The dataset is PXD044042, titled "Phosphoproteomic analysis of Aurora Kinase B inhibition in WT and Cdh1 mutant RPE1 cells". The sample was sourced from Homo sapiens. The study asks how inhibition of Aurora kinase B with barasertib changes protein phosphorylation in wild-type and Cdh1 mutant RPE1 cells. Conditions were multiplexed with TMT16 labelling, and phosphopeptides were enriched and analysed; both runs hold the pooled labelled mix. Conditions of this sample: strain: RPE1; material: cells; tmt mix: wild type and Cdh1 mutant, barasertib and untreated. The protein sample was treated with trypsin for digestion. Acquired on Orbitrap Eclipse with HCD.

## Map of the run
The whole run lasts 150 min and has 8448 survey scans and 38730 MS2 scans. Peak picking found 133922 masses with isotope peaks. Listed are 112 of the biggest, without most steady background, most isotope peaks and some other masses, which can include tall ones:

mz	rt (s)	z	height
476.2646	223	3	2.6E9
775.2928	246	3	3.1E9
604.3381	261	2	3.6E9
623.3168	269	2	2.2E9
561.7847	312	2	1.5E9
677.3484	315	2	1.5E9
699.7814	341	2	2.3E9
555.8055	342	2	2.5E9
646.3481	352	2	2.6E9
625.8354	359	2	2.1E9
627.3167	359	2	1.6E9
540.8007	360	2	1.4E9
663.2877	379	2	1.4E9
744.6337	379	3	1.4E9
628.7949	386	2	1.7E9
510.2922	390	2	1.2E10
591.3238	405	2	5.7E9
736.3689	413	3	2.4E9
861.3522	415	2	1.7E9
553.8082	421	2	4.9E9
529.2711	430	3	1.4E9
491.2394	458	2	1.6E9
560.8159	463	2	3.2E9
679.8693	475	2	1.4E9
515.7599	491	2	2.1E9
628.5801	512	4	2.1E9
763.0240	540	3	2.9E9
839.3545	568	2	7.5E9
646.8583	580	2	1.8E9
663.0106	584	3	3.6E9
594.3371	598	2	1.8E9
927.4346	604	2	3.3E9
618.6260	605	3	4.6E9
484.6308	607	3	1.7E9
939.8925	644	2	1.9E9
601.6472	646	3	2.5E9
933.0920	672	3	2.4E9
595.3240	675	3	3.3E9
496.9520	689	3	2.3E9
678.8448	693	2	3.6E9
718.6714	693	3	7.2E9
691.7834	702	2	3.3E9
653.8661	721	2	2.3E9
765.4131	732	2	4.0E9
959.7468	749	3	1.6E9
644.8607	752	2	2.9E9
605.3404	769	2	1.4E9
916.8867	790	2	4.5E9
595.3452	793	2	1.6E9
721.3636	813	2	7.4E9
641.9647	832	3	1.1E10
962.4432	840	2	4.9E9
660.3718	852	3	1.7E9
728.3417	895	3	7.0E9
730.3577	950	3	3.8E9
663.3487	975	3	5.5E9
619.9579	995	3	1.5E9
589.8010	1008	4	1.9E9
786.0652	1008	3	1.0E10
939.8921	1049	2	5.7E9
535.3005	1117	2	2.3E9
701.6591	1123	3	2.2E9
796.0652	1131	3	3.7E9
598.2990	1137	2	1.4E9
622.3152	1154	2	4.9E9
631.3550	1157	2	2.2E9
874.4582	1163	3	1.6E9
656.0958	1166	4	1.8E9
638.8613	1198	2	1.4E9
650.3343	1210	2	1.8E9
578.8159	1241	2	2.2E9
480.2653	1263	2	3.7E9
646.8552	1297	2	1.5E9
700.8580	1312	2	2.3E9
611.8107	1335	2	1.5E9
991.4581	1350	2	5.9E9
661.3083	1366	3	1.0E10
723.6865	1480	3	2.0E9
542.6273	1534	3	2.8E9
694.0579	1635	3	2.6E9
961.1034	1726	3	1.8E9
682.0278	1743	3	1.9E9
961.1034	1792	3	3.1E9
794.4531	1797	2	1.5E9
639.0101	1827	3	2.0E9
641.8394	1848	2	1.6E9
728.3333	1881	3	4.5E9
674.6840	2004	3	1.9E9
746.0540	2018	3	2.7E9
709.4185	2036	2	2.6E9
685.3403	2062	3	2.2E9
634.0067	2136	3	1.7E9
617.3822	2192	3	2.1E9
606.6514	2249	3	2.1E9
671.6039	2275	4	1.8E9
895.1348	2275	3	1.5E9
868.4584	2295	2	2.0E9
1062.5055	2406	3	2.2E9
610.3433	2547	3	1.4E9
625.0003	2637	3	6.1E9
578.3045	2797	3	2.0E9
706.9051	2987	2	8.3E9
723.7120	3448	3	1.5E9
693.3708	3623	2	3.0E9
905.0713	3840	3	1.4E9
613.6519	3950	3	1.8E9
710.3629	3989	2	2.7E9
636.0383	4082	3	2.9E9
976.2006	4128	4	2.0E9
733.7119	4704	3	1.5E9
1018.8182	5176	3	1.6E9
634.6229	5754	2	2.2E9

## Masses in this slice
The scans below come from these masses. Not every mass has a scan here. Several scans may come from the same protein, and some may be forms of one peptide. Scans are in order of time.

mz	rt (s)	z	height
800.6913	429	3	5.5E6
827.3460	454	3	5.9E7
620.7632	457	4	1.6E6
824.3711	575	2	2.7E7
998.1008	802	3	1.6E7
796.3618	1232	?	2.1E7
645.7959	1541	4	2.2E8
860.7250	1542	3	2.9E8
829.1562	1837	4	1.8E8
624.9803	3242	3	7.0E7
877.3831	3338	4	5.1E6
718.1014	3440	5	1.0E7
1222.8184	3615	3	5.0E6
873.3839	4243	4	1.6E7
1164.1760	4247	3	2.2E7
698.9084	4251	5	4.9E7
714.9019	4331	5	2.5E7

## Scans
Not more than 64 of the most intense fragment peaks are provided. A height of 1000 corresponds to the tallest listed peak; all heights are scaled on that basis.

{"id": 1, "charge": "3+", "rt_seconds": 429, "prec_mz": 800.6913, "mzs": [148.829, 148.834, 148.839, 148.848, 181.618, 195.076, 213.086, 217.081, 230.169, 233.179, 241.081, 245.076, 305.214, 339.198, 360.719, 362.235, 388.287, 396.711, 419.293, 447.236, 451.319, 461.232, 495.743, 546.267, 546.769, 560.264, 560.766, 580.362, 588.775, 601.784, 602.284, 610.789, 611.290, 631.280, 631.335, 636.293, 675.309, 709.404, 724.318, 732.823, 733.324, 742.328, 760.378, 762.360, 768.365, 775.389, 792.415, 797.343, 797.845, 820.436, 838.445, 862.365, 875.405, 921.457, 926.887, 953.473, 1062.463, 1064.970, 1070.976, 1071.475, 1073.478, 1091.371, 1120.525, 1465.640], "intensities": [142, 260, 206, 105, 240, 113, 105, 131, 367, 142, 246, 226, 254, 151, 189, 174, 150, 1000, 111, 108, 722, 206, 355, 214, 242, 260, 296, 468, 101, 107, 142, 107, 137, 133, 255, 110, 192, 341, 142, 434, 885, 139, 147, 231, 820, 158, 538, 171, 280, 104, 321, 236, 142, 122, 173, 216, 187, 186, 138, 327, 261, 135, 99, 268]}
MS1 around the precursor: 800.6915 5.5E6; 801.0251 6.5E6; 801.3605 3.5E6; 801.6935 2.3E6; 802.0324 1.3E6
Fragment assignments: y1 +K[TMTpro] at 451.319; y2 +E at 580.362; y3 +E at 709.404; y4 +E at 838.445; y5 +D at 953.473; b3++ +[TMTpro]-RSE at 339.198; b4 +D at 792.415; b4++ at 396.711; b5 +E at 921.457; b5++ at 461.232; y4-H2O at 820.436; b4-NH3 at 775.389; b6-H3PO4++ at 495.743; b7-H3PO4++ at 560.264; b8-H3PO4++ at 610.789; b9-H3PO4++ at 675.309; b10-H3PO4++ at 732.823; b11-H3PO4++ at 797.343; whole tag at 305.214; b7-H3PO4++ 13C at 560.766; b8-H3PO4++ 13C at 611.290; b11-H3PO4++ 13C at 797.845
What it could be:
- [TMTpro]-RSEDES[Phospho]ETEDEEEK[TMTpro], probability 0.99
From: DNA replication licensing factor MCM3 (MCM3, P25205)

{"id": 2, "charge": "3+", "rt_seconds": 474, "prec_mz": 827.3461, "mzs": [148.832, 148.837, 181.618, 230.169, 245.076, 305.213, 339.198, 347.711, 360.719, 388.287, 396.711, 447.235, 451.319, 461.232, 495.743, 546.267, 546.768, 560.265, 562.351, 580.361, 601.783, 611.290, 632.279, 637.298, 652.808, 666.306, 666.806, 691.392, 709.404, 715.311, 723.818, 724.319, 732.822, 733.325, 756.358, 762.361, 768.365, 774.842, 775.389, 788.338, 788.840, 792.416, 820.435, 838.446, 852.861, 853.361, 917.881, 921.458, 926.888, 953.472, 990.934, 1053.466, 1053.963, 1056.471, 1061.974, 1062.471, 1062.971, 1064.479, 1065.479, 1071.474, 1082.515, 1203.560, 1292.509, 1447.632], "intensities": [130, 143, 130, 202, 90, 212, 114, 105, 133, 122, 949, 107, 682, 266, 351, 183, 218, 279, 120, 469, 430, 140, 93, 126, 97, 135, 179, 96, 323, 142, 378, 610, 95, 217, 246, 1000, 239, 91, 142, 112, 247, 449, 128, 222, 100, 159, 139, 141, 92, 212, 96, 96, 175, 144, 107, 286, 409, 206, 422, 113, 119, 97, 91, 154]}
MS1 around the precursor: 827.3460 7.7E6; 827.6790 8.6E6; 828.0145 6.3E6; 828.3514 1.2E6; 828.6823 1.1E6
Against scan 1, the neutral mass is about 79.96 Da heavier. Shared peaks include scan 1's b4++, b5, b5++, y1, y2, y3, y4 and y5.
Fragment assignments: y1 +K[TMTpro] at 451.319; y2 +E at 580.361; y3 +E at 709.404; y4 +E at 838.446; y5 +D at 953.472; y6 +E at 1082.515; b3++ +[TMTpro]-RSE at 339.198; b4 +D at 792.416; b4++ at 396.711; b5 +E at 921.458; b5++ at 461.232; y2-H2O at 562.351; y3-H2O at 691.392; y4-H2O at 820.435; y6-NH3 at 1065.479; b4-NH3 at 775.389; b6-H3PO4++ at 495.743; b7-H3PO4++ at 560.265; whole tag at 305.213
What it could be:
- [TMTpro]-RSEDES[Phospho]ET[Phospho]EDEEEK[TMTpro], probability 0.99
From: DNA replication licensing factor MCM3 (MCM3, P25205)

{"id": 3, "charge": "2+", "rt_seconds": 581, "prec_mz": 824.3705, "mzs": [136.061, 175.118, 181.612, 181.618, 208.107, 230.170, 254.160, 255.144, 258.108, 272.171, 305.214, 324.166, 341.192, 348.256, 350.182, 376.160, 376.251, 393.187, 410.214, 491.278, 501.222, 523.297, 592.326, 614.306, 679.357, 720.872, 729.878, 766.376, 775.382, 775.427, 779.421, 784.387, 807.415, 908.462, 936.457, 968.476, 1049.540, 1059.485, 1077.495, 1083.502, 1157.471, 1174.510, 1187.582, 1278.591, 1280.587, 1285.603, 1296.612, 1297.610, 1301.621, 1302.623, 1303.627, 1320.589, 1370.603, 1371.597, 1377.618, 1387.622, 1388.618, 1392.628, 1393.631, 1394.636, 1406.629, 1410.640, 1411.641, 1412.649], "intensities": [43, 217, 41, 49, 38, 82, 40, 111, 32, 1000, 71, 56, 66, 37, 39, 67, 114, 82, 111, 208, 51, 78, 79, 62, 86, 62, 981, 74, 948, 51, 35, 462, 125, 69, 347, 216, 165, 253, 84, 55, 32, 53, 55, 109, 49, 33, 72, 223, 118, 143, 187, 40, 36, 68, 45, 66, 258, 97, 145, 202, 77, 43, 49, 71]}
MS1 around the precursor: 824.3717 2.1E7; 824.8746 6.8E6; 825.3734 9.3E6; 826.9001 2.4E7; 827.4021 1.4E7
Fragment assignments: y1 +R at 175.118; y2 +P at 272.171; y9 at 1157.471; b1 +[TMTpro]-A at 376.251; b2 +D at 491.278; b3 +T at 592.326; b4 +S at 679.357; b5 +Q at 807.415; b6 +E at 936.457; b7 +I at 1049.540; y2-H2O at 254.160; y2-NH3 at 255.144; y3-H3PO4 at 341.192; y4-H3PO4 at 501.222; y5-H3PO4 at 614.306; y9-H3PO4 at 1059.485; y10-H3PO4 at 1174.510; b9-H3PO4 at 1278.591; a1 at 348.256; a5 at 779.421; a6 at 908.462; p-H3PO4++ at 775.382; internal QE at 258.108; whole tag at 305.214
What it could be:
- [TMTpro]-ADTSQEIC[Carbamidomethyl]S[Phospho]PR, probability 0.99
From: Nuclear pore complex protein Nup98-Nup96 (NUP98, P52948)

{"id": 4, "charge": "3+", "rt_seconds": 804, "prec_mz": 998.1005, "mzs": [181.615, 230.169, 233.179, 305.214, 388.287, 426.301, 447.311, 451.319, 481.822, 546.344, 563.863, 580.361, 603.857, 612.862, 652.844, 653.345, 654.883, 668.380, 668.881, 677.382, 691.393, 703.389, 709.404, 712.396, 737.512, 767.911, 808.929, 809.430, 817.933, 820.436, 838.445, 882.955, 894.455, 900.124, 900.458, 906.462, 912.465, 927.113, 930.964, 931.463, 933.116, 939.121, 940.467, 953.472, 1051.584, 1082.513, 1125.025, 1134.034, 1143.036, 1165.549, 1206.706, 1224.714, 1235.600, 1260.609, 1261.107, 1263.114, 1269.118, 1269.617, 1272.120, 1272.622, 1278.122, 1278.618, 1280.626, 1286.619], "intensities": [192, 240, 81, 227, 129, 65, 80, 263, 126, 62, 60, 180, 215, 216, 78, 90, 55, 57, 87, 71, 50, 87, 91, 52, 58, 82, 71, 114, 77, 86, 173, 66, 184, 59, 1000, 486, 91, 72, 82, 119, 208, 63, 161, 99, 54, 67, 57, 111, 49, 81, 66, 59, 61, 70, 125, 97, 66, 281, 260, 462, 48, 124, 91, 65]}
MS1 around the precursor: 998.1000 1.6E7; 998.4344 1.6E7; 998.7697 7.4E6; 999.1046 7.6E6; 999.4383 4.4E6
Against scan 2, this peptide measures about 512.26 Da heavier. Shared peaks include scan 2's y1, y2, y3, y4, y5 and y6. Shifted by that mass, divided by the ion's charge: that scan's b4++ to 652.844 (b5++ here).
Fragment assignments: y1 +K[TMTpro] at 451.319; y2 +E at 580.361; y3 +E at 709.404; y4 +E at 838.445; y5 +D at 953.472; y6 +E at 1082.513; b1 +[TMTpro]-K[TMTpro] at 737.512; b2++ +R at 447.311; b5++ +S[Phospho]ED at 652.844; y3-H2O at 691.393; y4-H2O at 820.436; y7-H3PO4 at 1165.549; b3-H3PO4++ at 481.822; b4-H3PO4++ at 546.344; b5-H3PO4 at 1206.706; b5-H3PO4++ at 603.857; b6-H3PO4++ at 668.380; whole tag at 305.214; b5++ 13C at 653.345; b6-H3PO4++ 13C at 668.881
What it could be:
- [TMTpro]-K[TMTpro]RS[Phospho]EDES[Phospho]ET[Phospho]EDEEEK[TMTpro], probability 0.98
From: DNA replication licensing factor MCM3 (MCM3, P25205)

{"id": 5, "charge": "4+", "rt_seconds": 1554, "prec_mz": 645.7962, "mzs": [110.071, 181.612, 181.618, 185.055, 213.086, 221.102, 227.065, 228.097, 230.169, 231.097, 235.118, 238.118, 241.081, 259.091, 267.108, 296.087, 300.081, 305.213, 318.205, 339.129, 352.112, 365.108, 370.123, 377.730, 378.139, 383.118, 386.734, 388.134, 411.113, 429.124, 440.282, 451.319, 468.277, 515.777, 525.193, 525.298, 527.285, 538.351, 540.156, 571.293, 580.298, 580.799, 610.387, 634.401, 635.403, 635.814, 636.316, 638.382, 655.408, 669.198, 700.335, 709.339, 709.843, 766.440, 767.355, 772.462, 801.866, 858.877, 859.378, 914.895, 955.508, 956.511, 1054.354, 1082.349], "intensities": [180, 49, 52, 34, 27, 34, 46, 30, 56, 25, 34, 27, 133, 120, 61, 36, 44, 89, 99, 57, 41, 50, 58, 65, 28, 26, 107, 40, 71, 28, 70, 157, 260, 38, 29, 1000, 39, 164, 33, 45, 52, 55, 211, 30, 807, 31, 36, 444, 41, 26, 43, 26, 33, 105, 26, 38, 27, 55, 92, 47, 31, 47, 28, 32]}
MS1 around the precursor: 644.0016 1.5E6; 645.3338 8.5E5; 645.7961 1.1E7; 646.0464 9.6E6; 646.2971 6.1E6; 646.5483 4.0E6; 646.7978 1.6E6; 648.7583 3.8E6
Fragment assignments: y1 +K[TMTpro] at 451.319; y2 +S at 538.351; y3 +P at 635.403; y3++ at 318.205; y4 +H at 772.462; y4++ at 386.734; y6++ +EE at 515.777; y7++ +E at 580.298; y9++ +EE at 709.339; b1 +[TMTpro]-Y at 468.277; b2 +G at 525.298; b3 +L at 638.382; b4 +Q at 766.440; y4-H2O++ at 377.730; y7-H2O++ at 571.293; y8-H2O++ at 635.814; y9-H2O++ at 700.335; y12-H3PO4++ at 858.877; a1 at 440.282; a3 at 610.387; internal EE-CO at 231.097; internal HP at 235.118; internal EE-H2O at 241.081; internal EE at 259.091; internal EH at 267.108; internal EEE-H2O at 370.123; internal EEE at 388.134; internal EEEH at 525.193; immonium H at 110.071; whole tag at 305.213; y7++ 13C at 580.799; y8-H2O++ 13C at 636.316; y9++ 13C at 709.843; y12-H3PO4++ 13C at 859.378
What it could be:
- [TMTpro]-YGLQDS[Phospho]DEEEEEHPSK[TMTpro], probability 0.99
From: Nuclear pore complex protein Nup98-Nup96 (NUP98, P52948)

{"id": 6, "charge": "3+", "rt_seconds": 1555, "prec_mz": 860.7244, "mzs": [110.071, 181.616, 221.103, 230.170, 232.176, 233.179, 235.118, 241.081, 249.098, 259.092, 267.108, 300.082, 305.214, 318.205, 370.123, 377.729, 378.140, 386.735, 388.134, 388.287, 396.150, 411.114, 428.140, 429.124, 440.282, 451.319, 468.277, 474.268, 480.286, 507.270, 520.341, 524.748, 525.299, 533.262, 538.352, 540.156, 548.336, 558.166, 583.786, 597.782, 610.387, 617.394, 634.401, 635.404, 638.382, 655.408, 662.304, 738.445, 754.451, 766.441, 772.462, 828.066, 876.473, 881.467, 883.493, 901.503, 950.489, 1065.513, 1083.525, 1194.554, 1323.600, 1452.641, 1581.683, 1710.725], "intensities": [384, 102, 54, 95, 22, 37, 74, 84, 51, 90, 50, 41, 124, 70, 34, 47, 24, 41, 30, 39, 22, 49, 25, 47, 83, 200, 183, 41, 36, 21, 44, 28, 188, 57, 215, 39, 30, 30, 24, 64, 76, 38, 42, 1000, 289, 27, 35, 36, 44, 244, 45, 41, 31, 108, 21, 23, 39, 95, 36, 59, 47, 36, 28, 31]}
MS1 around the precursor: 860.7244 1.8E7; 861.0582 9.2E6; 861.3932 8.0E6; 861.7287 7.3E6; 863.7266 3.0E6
The same neutral mass as scan 5, at another charge and at about the same time. The peaks in common include scan 5's b3, b4, y1, y2, y3, y3++, y4 and y4++.
Fragment assignments: y1 +K[TMTpro] at 451.319; y2 +S at 538.352; y3 +P at 635.404; y3++ at 318.205; y4 +H at 772.462; y4++ at 386.735; y5 +E at 901.503; b1 +[TMTpro]-Y at 468.277; b2 +G at 525.299; b3 +L at 638.382; b4 +Q at 766.441; b5 +D at 881.467; y2-H2O at 520.341; y3-H2O at 617.394; y4-H2O at 754.451; y4-H2O++ at 377.729; y5-H2O at 883.493; b6-H3PO4 at 950.489; b7-H3PO4 at 1065.513; b8-H3PO4 at 1194.554; b9-H3PO4 at 1323.600; b10-H3PO4 at 1452.641; b11-H3PO4 at 1581.683; b12-H3PO4 at 1710.725; a1 at 440.282; a3 at 610.387; a4 at 738.445; p-H3PO4+++ at 828.066; internal HP at 235.118; internal EE-H2O at 241.081; internal EH-H2O at 249.098; internal EE at 259.092; internal EH at 267.108; internal EEE-H2O at 370.123; internal EEH-H2O at 378.140; internal EEE at 388.134; internal EEH at 396.150; immonium H at 110.071; whole tag at 305.214
What it could be:
- [TMTpro]-YGLQDS[Phospho]DEEEEEHPSK[TMTpro], probability 0.99
From: Nuclear pore complex protein Nup98-Nup96 (NUP98, P52948)

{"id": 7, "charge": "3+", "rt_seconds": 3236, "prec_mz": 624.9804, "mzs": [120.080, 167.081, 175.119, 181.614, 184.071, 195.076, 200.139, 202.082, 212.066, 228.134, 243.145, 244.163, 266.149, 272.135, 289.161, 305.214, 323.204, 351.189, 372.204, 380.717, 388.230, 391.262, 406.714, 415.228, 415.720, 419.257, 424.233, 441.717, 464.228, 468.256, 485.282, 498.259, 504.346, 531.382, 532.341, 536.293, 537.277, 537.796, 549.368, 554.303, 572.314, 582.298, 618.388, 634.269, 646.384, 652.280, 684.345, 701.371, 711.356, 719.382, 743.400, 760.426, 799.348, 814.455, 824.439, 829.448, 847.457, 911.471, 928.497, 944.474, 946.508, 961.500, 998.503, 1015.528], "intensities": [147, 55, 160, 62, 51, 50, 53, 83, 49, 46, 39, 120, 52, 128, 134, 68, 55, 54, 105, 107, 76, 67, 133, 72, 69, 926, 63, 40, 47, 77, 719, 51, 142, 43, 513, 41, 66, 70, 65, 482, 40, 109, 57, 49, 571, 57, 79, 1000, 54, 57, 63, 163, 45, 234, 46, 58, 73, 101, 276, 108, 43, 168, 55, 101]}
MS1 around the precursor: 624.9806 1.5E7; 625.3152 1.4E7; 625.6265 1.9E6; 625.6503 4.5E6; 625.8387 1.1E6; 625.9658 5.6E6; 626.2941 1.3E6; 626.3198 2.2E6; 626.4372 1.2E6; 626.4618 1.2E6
Fragment assignments: y1 +R at 175.119; y2 +N at 289.161; y3 +V at 388.230; y4 +P at 485.282; y4++ at 243.145; y5 +S[Phospho] at 652.280; y6 +F at 799.348; b1 +[TMTpro]-N at 419.257; b2 +L at 532.341; b3 +N at 646.384; b4 +N at 760.426; b5 +S at 847.457; b6 +N at 961.500; y2-NH3 at 272.135; y4-NH3 at 468.256; y5-H3PO4 at 554.303; y5-H2O at 634.269; y6-H3PO4 at 701.371; y6-H3PO4++ at 351.189; y7-H3PO4 at 814.455; y8-H3PO4 at 928.497; y9-H3PO4 at 1015.528; b4-NH3 at 743.400; b5-H2O at 829.448; b6-NH3 at 944.474; a1 at 391.262; a2 at 504.346; a3 at 618.388; internal NS-H2O at 184.071; internal LN-CO at 200.139; internal NS at 202.082; internal LN at 228.134; immonium F at 120.080; whole tag at 305.214
What it could be:
- [TMTpro]-NLNNSNLFS[Phospho]PVNR, probability 0.99
From: Nuclear pore complex protein Nup98-Nup96 (NUP98, P52948)

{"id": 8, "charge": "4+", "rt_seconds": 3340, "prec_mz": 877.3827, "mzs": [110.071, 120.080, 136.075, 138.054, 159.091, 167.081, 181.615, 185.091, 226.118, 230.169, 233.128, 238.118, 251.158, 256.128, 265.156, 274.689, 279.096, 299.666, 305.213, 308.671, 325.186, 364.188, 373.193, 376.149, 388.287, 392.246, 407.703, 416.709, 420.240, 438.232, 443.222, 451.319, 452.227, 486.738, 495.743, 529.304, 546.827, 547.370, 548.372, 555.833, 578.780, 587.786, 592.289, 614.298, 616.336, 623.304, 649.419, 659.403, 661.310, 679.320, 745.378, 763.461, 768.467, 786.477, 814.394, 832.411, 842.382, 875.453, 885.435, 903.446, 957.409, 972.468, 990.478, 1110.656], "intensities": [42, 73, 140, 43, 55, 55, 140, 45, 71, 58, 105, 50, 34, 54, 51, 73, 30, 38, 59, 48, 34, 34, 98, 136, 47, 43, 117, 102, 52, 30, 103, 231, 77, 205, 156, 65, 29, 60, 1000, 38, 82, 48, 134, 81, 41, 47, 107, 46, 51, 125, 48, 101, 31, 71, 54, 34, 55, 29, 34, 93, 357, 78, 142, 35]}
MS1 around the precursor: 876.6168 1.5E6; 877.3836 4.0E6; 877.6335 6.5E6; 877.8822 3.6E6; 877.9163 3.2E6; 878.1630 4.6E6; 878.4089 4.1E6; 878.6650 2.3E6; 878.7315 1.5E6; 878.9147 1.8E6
Fragment assignments: y1 +K[TMTpro] at 451.319; y2 +P at 548.372; y2++ at 274.689; y3 +T at 649.419; y4 +H at 786.477; y7 +PQV at 1110.656; y7++ at 555.833; b1 +[TMTpro]-D at 420.240; b3 +GD at 592.289; b4 +S at 679.320; b5 +Y at 842.382; b6 +D at 957.409; y4-H2O at 768.467; y7-H2O++ at 546.827; y11-NH3++ at 814.394; b4-H2O at 661.310; a1 at 392.246; internal PQ at 226.118; internal YD at 279.096; internal PQV at 325.186; internal YDP at 376.149; immonium H at 110.071; immonium F at 120.080; immonium Y at 136.075; whole tag at 305.213
What it could be:
- [TMTpro]-DGDSYDPYDFS[Phospho]DTEEEM[Oxidation]PQVHTPK[TMTpro], probability 0.45
- [TMTpro]-DGDSYDPY[Phospho]DFSDTEEEM[Oxidation]PQVHTPK[TMTpro], probability 0.25
- [TMTpro]-DGDSYDPYDFSDT[Phospho]EEEM[Oxidation]PQVHTPK[TMTpro], probability 0.20
The site of the modification is ambiguous.
From: DNA replication licensing factor MCM3 (MCM3, P25205)

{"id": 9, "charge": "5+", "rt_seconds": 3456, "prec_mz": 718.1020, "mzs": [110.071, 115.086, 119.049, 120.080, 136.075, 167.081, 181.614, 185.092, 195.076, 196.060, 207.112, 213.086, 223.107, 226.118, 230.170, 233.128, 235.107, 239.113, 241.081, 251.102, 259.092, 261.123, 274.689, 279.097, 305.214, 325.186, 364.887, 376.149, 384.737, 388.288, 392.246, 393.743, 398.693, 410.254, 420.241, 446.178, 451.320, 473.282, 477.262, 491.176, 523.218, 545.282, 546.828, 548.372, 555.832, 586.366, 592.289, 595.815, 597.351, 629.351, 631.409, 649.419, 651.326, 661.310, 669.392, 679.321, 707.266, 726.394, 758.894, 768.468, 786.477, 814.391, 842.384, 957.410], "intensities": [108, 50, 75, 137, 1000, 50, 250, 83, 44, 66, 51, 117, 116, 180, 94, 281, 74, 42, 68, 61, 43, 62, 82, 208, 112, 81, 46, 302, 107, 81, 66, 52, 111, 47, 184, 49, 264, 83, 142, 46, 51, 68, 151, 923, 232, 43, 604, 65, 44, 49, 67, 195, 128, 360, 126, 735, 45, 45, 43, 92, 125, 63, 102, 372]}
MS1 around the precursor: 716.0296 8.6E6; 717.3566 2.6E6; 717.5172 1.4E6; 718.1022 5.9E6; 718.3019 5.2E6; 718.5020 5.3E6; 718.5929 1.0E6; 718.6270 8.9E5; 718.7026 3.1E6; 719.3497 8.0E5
Fragment assignments: y1 +K[TMTpro] at 451.320; y2 +P at 548.372; y2++ at 274.689; y3 +T at 649.419; y4 +H at 786.477; y4++ at 393.743; y7++ +PQV at 555.832; y8++ +M[Oxidation] at 629.351; b1 +[TMTpro]-D at 420.241; b2 +G at 477.262; b3 +D at 592.289; b4 +S at 679.321; b5 +Y at 842.384; b6 +D at 957.410; y3-H2O at 631.409; y4-H2O at 768.468; y4-H2O++ at 384.737; y7-H2O++ at 546.828; y8-CH4SO++ at 597.351; b4-H2O at 661.310; a1 at 392.246; a4 at 651.326; a5 at 814.391; internal DP-CO at 185.092; internal DP at 213.086; internal SY-CO at 223.107; internal PQ at 226.118; internal PY-CO at 233.128; internal HT at 239.113; internal EE-H2O at 241.081; internal SY at 251.102; internal EE at 259.092; internal PY at 261.123; internal YD at 279.097; internal PQV at 325.186; internal YDP at 376.149; internal DPYD at 491.176; internal PYDF at 523.218; immonium H at 110.071; immonium F at 120.080; immonium Y at 136.075; whole tag at 305.214
What it could be:
- [TMTpro]-DGDSYDPYDFS[Phospho]DT[Phospho]EEEM[Oxidation]PQVHTPK[TMTpro], probability 0.40
- [TMTpro]-DGDSYDPY[Phospho]DFS[Phospho]DTEEEM[Oxidation]PQVHTPK[TMTpro], probability 0.40
- [TMTpro]-DGDSYDPY[Phospho]DFSDT[Phospho]EEEM[Oxidation]PQVHTPK[TMTpro], probability 0.15
The site of the modification is ambiguous.
From: DNA replication licensing factor MCM3 (MCM3, P25205)

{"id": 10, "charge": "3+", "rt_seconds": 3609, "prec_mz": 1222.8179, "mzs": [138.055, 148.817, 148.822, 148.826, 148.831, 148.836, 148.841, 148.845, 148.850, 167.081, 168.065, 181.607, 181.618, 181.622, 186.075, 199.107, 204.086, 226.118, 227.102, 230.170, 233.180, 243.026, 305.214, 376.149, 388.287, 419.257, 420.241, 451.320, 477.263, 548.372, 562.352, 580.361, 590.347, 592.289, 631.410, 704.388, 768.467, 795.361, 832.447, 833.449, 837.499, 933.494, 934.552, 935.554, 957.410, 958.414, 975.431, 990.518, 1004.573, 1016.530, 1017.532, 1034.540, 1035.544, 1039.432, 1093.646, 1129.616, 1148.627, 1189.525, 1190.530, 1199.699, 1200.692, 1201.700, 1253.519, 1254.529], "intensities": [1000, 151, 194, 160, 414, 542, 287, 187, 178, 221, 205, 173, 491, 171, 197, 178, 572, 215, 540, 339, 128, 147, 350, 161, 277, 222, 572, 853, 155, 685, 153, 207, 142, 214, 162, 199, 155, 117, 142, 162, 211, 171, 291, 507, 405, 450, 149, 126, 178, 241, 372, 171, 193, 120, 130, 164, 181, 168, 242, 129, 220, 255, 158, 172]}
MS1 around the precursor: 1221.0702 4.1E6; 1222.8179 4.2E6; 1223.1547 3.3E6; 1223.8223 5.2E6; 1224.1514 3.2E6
Fragment assignments: y1 +K[TMTpro] at 451.320; y2 +P at 548.372; b1 +[TMTpro]-D at 420.241; b2 +G at 477.263; b3 +D at 592.289; b6 +SYD at 957.410; y3-H3PO4 at 631.410; y4-H3PO4 at 768.467; whole tag at 305.214; b6 13C at 958.414
What it could be:
- [TMTpro]-DGDSYDPY[Phospho]DFS[Phospho]DTEEEM[Oxidation]PQVHT[Phospho]PK[TMTpro], probability 0.30
- [TMTpro]-DGDSYDPYDFS[Phospho]DT[Phospho]EEEM[Oxidation]PQVHT[Phospho]PK[TMTpro], probability 0.30
- [TMTpro]-DGDSYDPY[Phospho]DFSDT[Phospho]EEEM[Oxidation]PQVHT[Phospho]PK[TMTpro], probability 0.20
The site of the modification is ambiguous.
From: DNA replication licensing factor MCM3 (MCM3, P25205), if the peptide is right

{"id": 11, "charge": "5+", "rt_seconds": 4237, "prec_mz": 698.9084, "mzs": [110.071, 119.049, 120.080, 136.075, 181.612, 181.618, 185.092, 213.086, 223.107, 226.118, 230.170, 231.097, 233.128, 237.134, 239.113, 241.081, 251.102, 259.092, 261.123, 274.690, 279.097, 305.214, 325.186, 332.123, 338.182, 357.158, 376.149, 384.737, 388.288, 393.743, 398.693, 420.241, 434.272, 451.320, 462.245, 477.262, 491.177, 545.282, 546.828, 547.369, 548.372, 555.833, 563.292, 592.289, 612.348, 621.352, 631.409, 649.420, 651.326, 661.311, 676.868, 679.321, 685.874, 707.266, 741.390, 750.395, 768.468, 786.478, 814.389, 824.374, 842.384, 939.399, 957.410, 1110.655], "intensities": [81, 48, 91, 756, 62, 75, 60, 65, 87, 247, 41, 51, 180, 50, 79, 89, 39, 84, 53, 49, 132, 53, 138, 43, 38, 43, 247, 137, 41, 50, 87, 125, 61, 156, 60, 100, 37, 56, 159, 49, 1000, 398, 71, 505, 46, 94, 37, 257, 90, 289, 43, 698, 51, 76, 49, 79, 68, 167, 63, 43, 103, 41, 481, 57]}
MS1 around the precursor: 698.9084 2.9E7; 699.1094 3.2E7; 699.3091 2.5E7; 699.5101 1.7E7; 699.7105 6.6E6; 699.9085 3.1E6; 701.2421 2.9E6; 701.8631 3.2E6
Fragment assignments: y1 +K[TMTpro] at 451.320; y2 +P at 548.372; y2++ at 274.690; y3 +T at 649.420; y4 +H at 786.478; y4++ at 393.743; y7 +PQV at 1110.655; y7++ at 555.833; y8++ +M at 621.352; y9++ +E at 685.874; y10++ +E at 750.395; b1 +[TMTpro]-D at 420.241; b2 +G at 477.262; b3 +D at 592.289; b4 +S at 679.321; b5 +Y at 842.384; b6 +D at 957.410; y3-H2O at 631.409; y4-H2O at 768.468; y4-H2O++ at 384.737; y5-H2O++ at 434.272; y7-H2O++ at 546.828; y8-H2O++ at 612.348; y9-H2O++ at 676.868; y10-H2O++ at 741.390; b4-H2O at 661.311; b5-H2O at 824.374; b6-H2O at 939.399; a4 at 651.326; a5 at 814.389; internal DP-CO at 185.092; internal DP at 213.086; internal SY-CO at 223.107; internal PQ at 226.118; internal TE at 231.097; internal PY-CO at 233.128; internal VH at 237.134; internal HT at 239.113; internal EE-H2O at 241.081; internal SY at 251.102; internal EE at 259.092; internal PY at 261.123; internal YD at 279.097; internal PQV at 325.186; internal VHT at 338.182; internal MPQ at 357.158; internal YDP at 376.149; internal PQVH at 462.245; internal DPYD at 491.177; internal PQVHT at 563.292; immonium H at 110.071; immonium F at 120.080; immonium Y at 136.075; whole tag at 305.214
What it could be:
- [TMTpro]-DGDSYDPYDFS[Phospho]DTEEEMPQVHTPK[TMTpro], probability 0.60
- [TMTpro]-DGDSYDPYDFSDT[Phospho]EEEMPQVHTPK[TMTpro], probability 0.25
- [TMTpro]-DGDSYDPY[Phospho]DFSDTEEEMPQVHTPK[TMTpro], probability 0.15
The site of the modification is ambiguous.
From: DNA replication licensing factor MCM3 (MCM3, P25205)

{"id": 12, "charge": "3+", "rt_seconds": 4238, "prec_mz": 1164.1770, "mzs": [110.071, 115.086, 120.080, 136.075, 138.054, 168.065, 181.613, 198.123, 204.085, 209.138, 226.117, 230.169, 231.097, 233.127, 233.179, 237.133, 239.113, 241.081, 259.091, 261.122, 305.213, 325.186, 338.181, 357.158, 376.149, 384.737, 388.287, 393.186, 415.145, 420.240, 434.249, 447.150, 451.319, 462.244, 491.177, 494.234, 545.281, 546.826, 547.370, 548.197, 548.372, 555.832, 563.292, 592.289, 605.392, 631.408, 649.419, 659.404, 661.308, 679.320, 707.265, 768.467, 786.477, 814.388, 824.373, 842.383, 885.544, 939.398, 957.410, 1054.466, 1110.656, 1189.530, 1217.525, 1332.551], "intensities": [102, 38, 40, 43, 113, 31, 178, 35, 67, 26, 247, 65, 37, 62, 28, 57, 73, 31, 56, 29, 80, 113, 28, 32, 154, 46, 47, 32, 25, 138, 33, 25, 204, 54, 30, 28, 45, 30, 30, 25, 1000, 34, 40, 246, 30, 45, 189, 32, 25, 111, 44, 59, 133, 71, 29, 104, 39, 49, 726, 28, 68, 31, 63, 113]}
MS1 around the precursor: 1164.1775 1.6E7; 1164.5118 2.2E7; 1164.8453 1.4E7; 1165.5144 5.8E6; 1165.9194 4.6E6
Fragment assignments: y1 +K[TMTpro] at 451.319; y2 +P at 548.372; y3 +T at 649.419; y4 +H at 786.477; y5 +V at 885.544; y7 +PQ at 1110.656; y7++ at 555.832; b1 +[TMTpro]-D at 420.240; b3 +GD at 592.289; b4 +S at 679.320; b5 +Y at 842.383; b6 +D at 957.410; b7 +P at 1054.466; b8 +Y at 1217.525; b9 +D at 1332.551; y3-H2O at 631.408; y4-H2O at 768.467; y4-H2O++ at 384.737; y7-H2O++ at 546.826; b4-H2O at 661.308; b5-H2O at 824.373; b6-H2O at 939.398; a5 at 814.388; a8 at 1189.530; internal PQ-CO at 198.123; internal VH-CO at 209.138; internal PQ at 226.117; internal TE at 231.097; internal PY-CO at 233.127; internal VH at 237.133; internal HT at 239.113; internal EE-H2O at 241.081; internal EE at 259.091; internal PY at 261.122; internal PQV at 325.186; internal VHT at 338.181; internal MPQ at 357.158; internal YDP at 376.149; internal PQVH at 462.244; internal DPYD at 491.177; internal PQVHT at 563.292; immonium H at 110.071; immonium F at 120.080; immonium Y at 136.075; whole tag at 305.213
What it could be:
- [TMTpro]-DGDSYDPYDFS[Phospho]DTEEEMPQVHTPK[TMTpro], probability 0.65
- [TMTpro]-DGDSYDPYDFSDT[Phospho]EEEMPQVHTPK[TMTpro], probability 0.35
The site of the modification is ambiguous.
From: DNA replication licensing factor MCM3 (MCM3, P25205)

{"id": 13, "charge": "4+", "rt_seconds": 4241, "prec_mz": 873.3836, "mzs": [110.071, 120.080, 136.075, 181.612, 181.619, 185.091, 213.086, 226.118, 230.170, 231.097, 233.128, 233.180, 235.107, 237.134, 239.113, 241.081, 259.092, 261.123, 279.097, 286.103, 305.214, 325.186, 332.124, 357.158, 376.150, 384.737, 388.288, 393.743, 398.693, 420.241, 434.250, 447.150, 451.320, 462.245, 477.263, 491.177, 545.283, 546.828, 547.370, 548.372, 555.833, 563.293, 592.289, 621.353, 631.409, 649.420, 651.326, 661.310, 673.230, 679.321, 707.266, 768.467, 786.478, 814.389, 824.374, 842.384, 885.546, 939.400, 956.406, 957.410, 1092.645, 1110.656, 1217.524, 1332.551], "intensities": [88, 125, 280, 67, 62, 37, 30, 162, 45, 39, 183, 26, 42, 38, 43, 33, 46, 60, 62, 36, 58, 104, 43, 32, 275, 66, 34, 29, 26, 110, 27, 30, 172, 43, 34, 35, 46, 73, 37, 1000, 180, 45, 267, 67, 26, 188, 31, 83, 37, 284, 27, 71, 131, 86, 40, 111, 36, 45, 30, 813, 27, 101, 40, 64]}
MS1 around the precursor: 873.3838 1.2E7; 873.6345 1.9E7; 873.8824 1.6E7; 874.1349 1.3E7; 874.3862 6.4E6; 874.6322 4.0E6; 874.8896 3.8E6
Fragment assignments: y1 +K[TMTpro] at 451.320; y2 +P at 548.372; y3 +T at 649.420; y4 +H at 786.478; y4++ at 393.743; y5 +V at 885.546; y7 +PQ at 1110.656; y7++ at 555.833; y8++ +M at 621.353; b1 +[TMTpro]-D at 420.241; b2 +G at 477.263; b3 +D at 592.289; b4 +S at 679.321; b5 +Y at 842.384; b6 +D at 957.410; b8 +PY at 1217.524; b9 +D at 1332.551; y3-H2O at 631.409; y4-H2O at 768.467; y4-H2O++ at 384.737; y7-H2O at 1092.645; y7-H2O++ at 546.828; b4-H2O at 661.310; b5-H2O at 824.374; b6-H2O at 939.400; a4 at 651.326; a5 at 814.389; internal DP-CO at 185.091; internal DP at 213.086; internal PQ at 226.118; internal TE at 231.097; internal PY-CO at 233.128; internal VH at 237.134; internal HT at 239.113; internal EE-H2O at 241.081; internal EE at 259.092; internal PY at 261.123; internal YD at 279.097; internal PQV at 325.186; internal MPQ at 357.158; internal YDP at 376.150; internal PQVH at 462.245; internal DPYD at 491.177; internal PQVHT at 563.293; immonium H at 110.071; immonium F at 120.080; immonium Y at 136.075; whole tag at 305.214
What it could be:
- [TMTpro]-DGDSYDPYDFS[Phospho]DTEEEMPQVHTPK[TMTpro], probability 0.70
- [TMTpro]-DGDSYDPYDFSDT[Phospho]EEEMPQVHTPK[TMTpro], probability 0.30
The site of the modification is ambiguous.
From: DNA replication licensing factor MCM3 (MCM3, P25205)

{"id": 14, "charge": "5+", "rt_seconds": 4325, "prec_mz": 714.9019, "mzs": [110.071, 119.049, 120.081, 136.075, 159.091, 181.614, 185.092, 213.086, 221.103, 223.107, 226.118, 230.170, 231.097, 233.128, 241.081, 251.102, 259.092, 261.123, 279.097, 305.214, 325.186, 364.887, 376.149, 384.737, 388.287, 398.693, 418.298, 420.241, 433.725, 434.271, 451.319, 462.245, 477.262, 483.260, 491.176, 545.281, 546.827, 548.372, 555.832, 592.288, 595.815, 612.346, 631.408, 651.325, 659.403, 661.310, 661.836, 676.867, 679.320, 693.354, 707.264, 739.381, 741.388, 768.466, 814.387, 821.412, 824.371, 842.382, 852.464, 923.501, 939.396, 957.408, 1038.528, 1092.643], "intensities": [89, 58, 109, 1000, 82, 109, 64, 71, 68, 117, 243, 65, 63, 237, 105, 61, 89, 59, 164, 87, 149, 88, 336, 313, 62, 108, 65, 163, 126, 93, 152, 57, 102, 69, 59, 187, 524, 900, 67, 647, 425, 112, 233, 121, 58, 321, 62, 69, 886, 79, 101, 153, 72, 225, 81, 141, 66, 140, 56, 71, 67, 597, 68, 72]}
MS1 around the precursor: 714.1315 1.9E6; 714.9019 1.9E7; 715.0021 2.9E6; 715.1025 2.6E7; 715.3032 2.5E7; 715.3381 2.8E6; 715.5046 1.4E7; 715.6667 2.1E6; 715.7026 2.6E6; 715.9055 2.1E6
Fragment assignments: y1 +K[TMTpro] at 451.319; y2 +P at 548.372; y4++ +HT[Phospho] at 433.725; y5++ +V at 483.260; y7++ +PQ at 595.815; b1 +[TMTpro]-D at 420.241; b2 +G at 477.262; b3 +D at 592.288; b4 +S at 679.320; b5 +Y at 842.382; b6 +D at 957.408; y3-H3PO4 at 631.408; y4-H3PO4 at 768.466; y4-H3PO4++ at 384.737; y5-H3PO4++ at 434.271; y7-H3PO4 at 1092.643; y7-H3PO4++ at 546.827; y8-H3PO4++ at 612.346; y9-H3PO4++ at 676.867; y10-H3PO4++ at 741.388; b4-H2O at 661.310; b5-H2O at 824.371; b6-H2O at 939.396; a4 at 651.325; a5 at 814.387; internal DP-CO at 185.092; internal DP at 213.086; internal SY-CO at 223.107; internal PQ at 226.118; internal TE at 231.097; internal PY-CO at 233.128; internal EE-H2O at 241.081; internal SY at 251.102; internal EE at 259.092; internal PY at 261.123; internal YD at 279.097; internal PQV at 325.186; internal YDP at 376.149; internal PQVH at 462.245; internal DPYD at 491.176; immonium H at 110.071; immonium F at 120.081; immonium Y at 136.075; whole tag at 305.214
What it could be:
- [TMTpro]-DGDSYDPYDFS[Phospho]DTEEEMPQVHT[Phospho]PK[TMTpro], probability 0.40
- [TMTpro]-DGDSYDPY[Phospho]DFSDTEEEMPQVHT[Phospho]PK[TMTpro], probability 0.35
- [TMTpro]-DGDSYDPYDFSDT[Phospho]EEEMPQVHT[Phospho]PK[TMTpro], probability 0.20
The site of the modification is ambiguous.
From: DNA replication licensing factor MCM3 (MCM3, P25205)

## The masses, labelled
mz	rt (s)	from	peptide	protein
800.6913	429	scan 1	[TMTpro]-RSEDES[Phospho]ETEDEEEK[TMTpro]	MCM3
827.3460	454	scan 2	[TMTpro]-RSEDES[Phospho]ET[Phospho]EDEEEK[TMTpro]	MCM3
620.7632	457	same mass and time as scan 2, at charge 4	[TMTpro]-RSEDES[Phospho]ET[Phospho]EDEEEK[TMTpro]	MCM3
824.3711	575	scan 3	[TMTpro]-ADTSQEIC[Carbamidomethyl]S[Phospho]PR	NUP98
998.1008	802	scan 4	[TMTpro]-K[TMTpro]RS[Phospho]EDES[Phospho]ET[Phospho]EDEEEK[TMTpro]	MCM3
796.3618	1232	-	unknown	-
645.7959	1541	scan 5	[TMTpro]-YGLQDS[Phospho]DEEEEEHPSK[TMTpro]	NUP98
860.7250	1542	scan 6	[TMTpro]-YGLQDS[Phospho]DEEEEEHPSK[TMTpro]	NUP98
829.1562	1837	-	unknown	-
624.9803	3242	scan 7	[TMTpro]-NLNNSNLFS[Phospho]PVNR	NUP98
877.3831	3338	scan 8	[TMTpro]-DGDSYDPYDFS[Phospho]DTEEEM[Oxidation]PQVHTPK[TMTpro] (site uncertain)	MCM3
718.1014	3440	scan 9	[TMTpro]-DGDSYDPYDFS[Phospho]DT[Phospho]EEEM[Oxidation]PQVHTPK[TMTpro] (site uncertain)	MCM3
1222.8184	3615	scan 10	[TMTpro]-DGDSYDPY[Phospho]DFS[Phospho]DTEEEM[Oxidation]PQVHT[Phospho]PK[TMTpro] (only a guess)	MCM3, if the peptide is right
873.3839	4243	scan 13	[TMTpro]-DGDSYDPYDFS[Phospho]DTEEEMPQVHTPK[TMTpro] (site uncertain)	MCM3
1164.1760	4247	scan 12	[TMTpro]-DGDSYDPYDFS[Phospho]DTEEEMPQVHTPK[TMTpro] (site uncertain)	MCM3
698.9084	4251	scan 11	[TMTpro]-DGDSYDPYDFS[Phospho]DTEEEMPQVHTPK[TMTpro] (site uncertain)	MCM3
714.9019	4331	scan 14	[TMTpro]-DGDSYDPYDFS[Phospho]DTEEEMPQVHT[Phospho]PK[TMTpro] (site uncertain)	MCM3

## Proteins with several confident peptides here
- Scans 1, 2, 4, 8, 9, 11, 12, 13 and 14: 3 peptides of DNA replication licensing factor MCM3 (MCM3, P25205). These scans cover residues 666-680 and 701-724 of its 808 residues. Scan 10 may belong here too.
- Scans 3, 5, 6 and 7: 3 peptides of Nuclear pore complex protein Nup98-Nup96 (NUP98, P52948). These scans cover residues 604-616, 883-898 and 1020-1030 of its 1817 residues.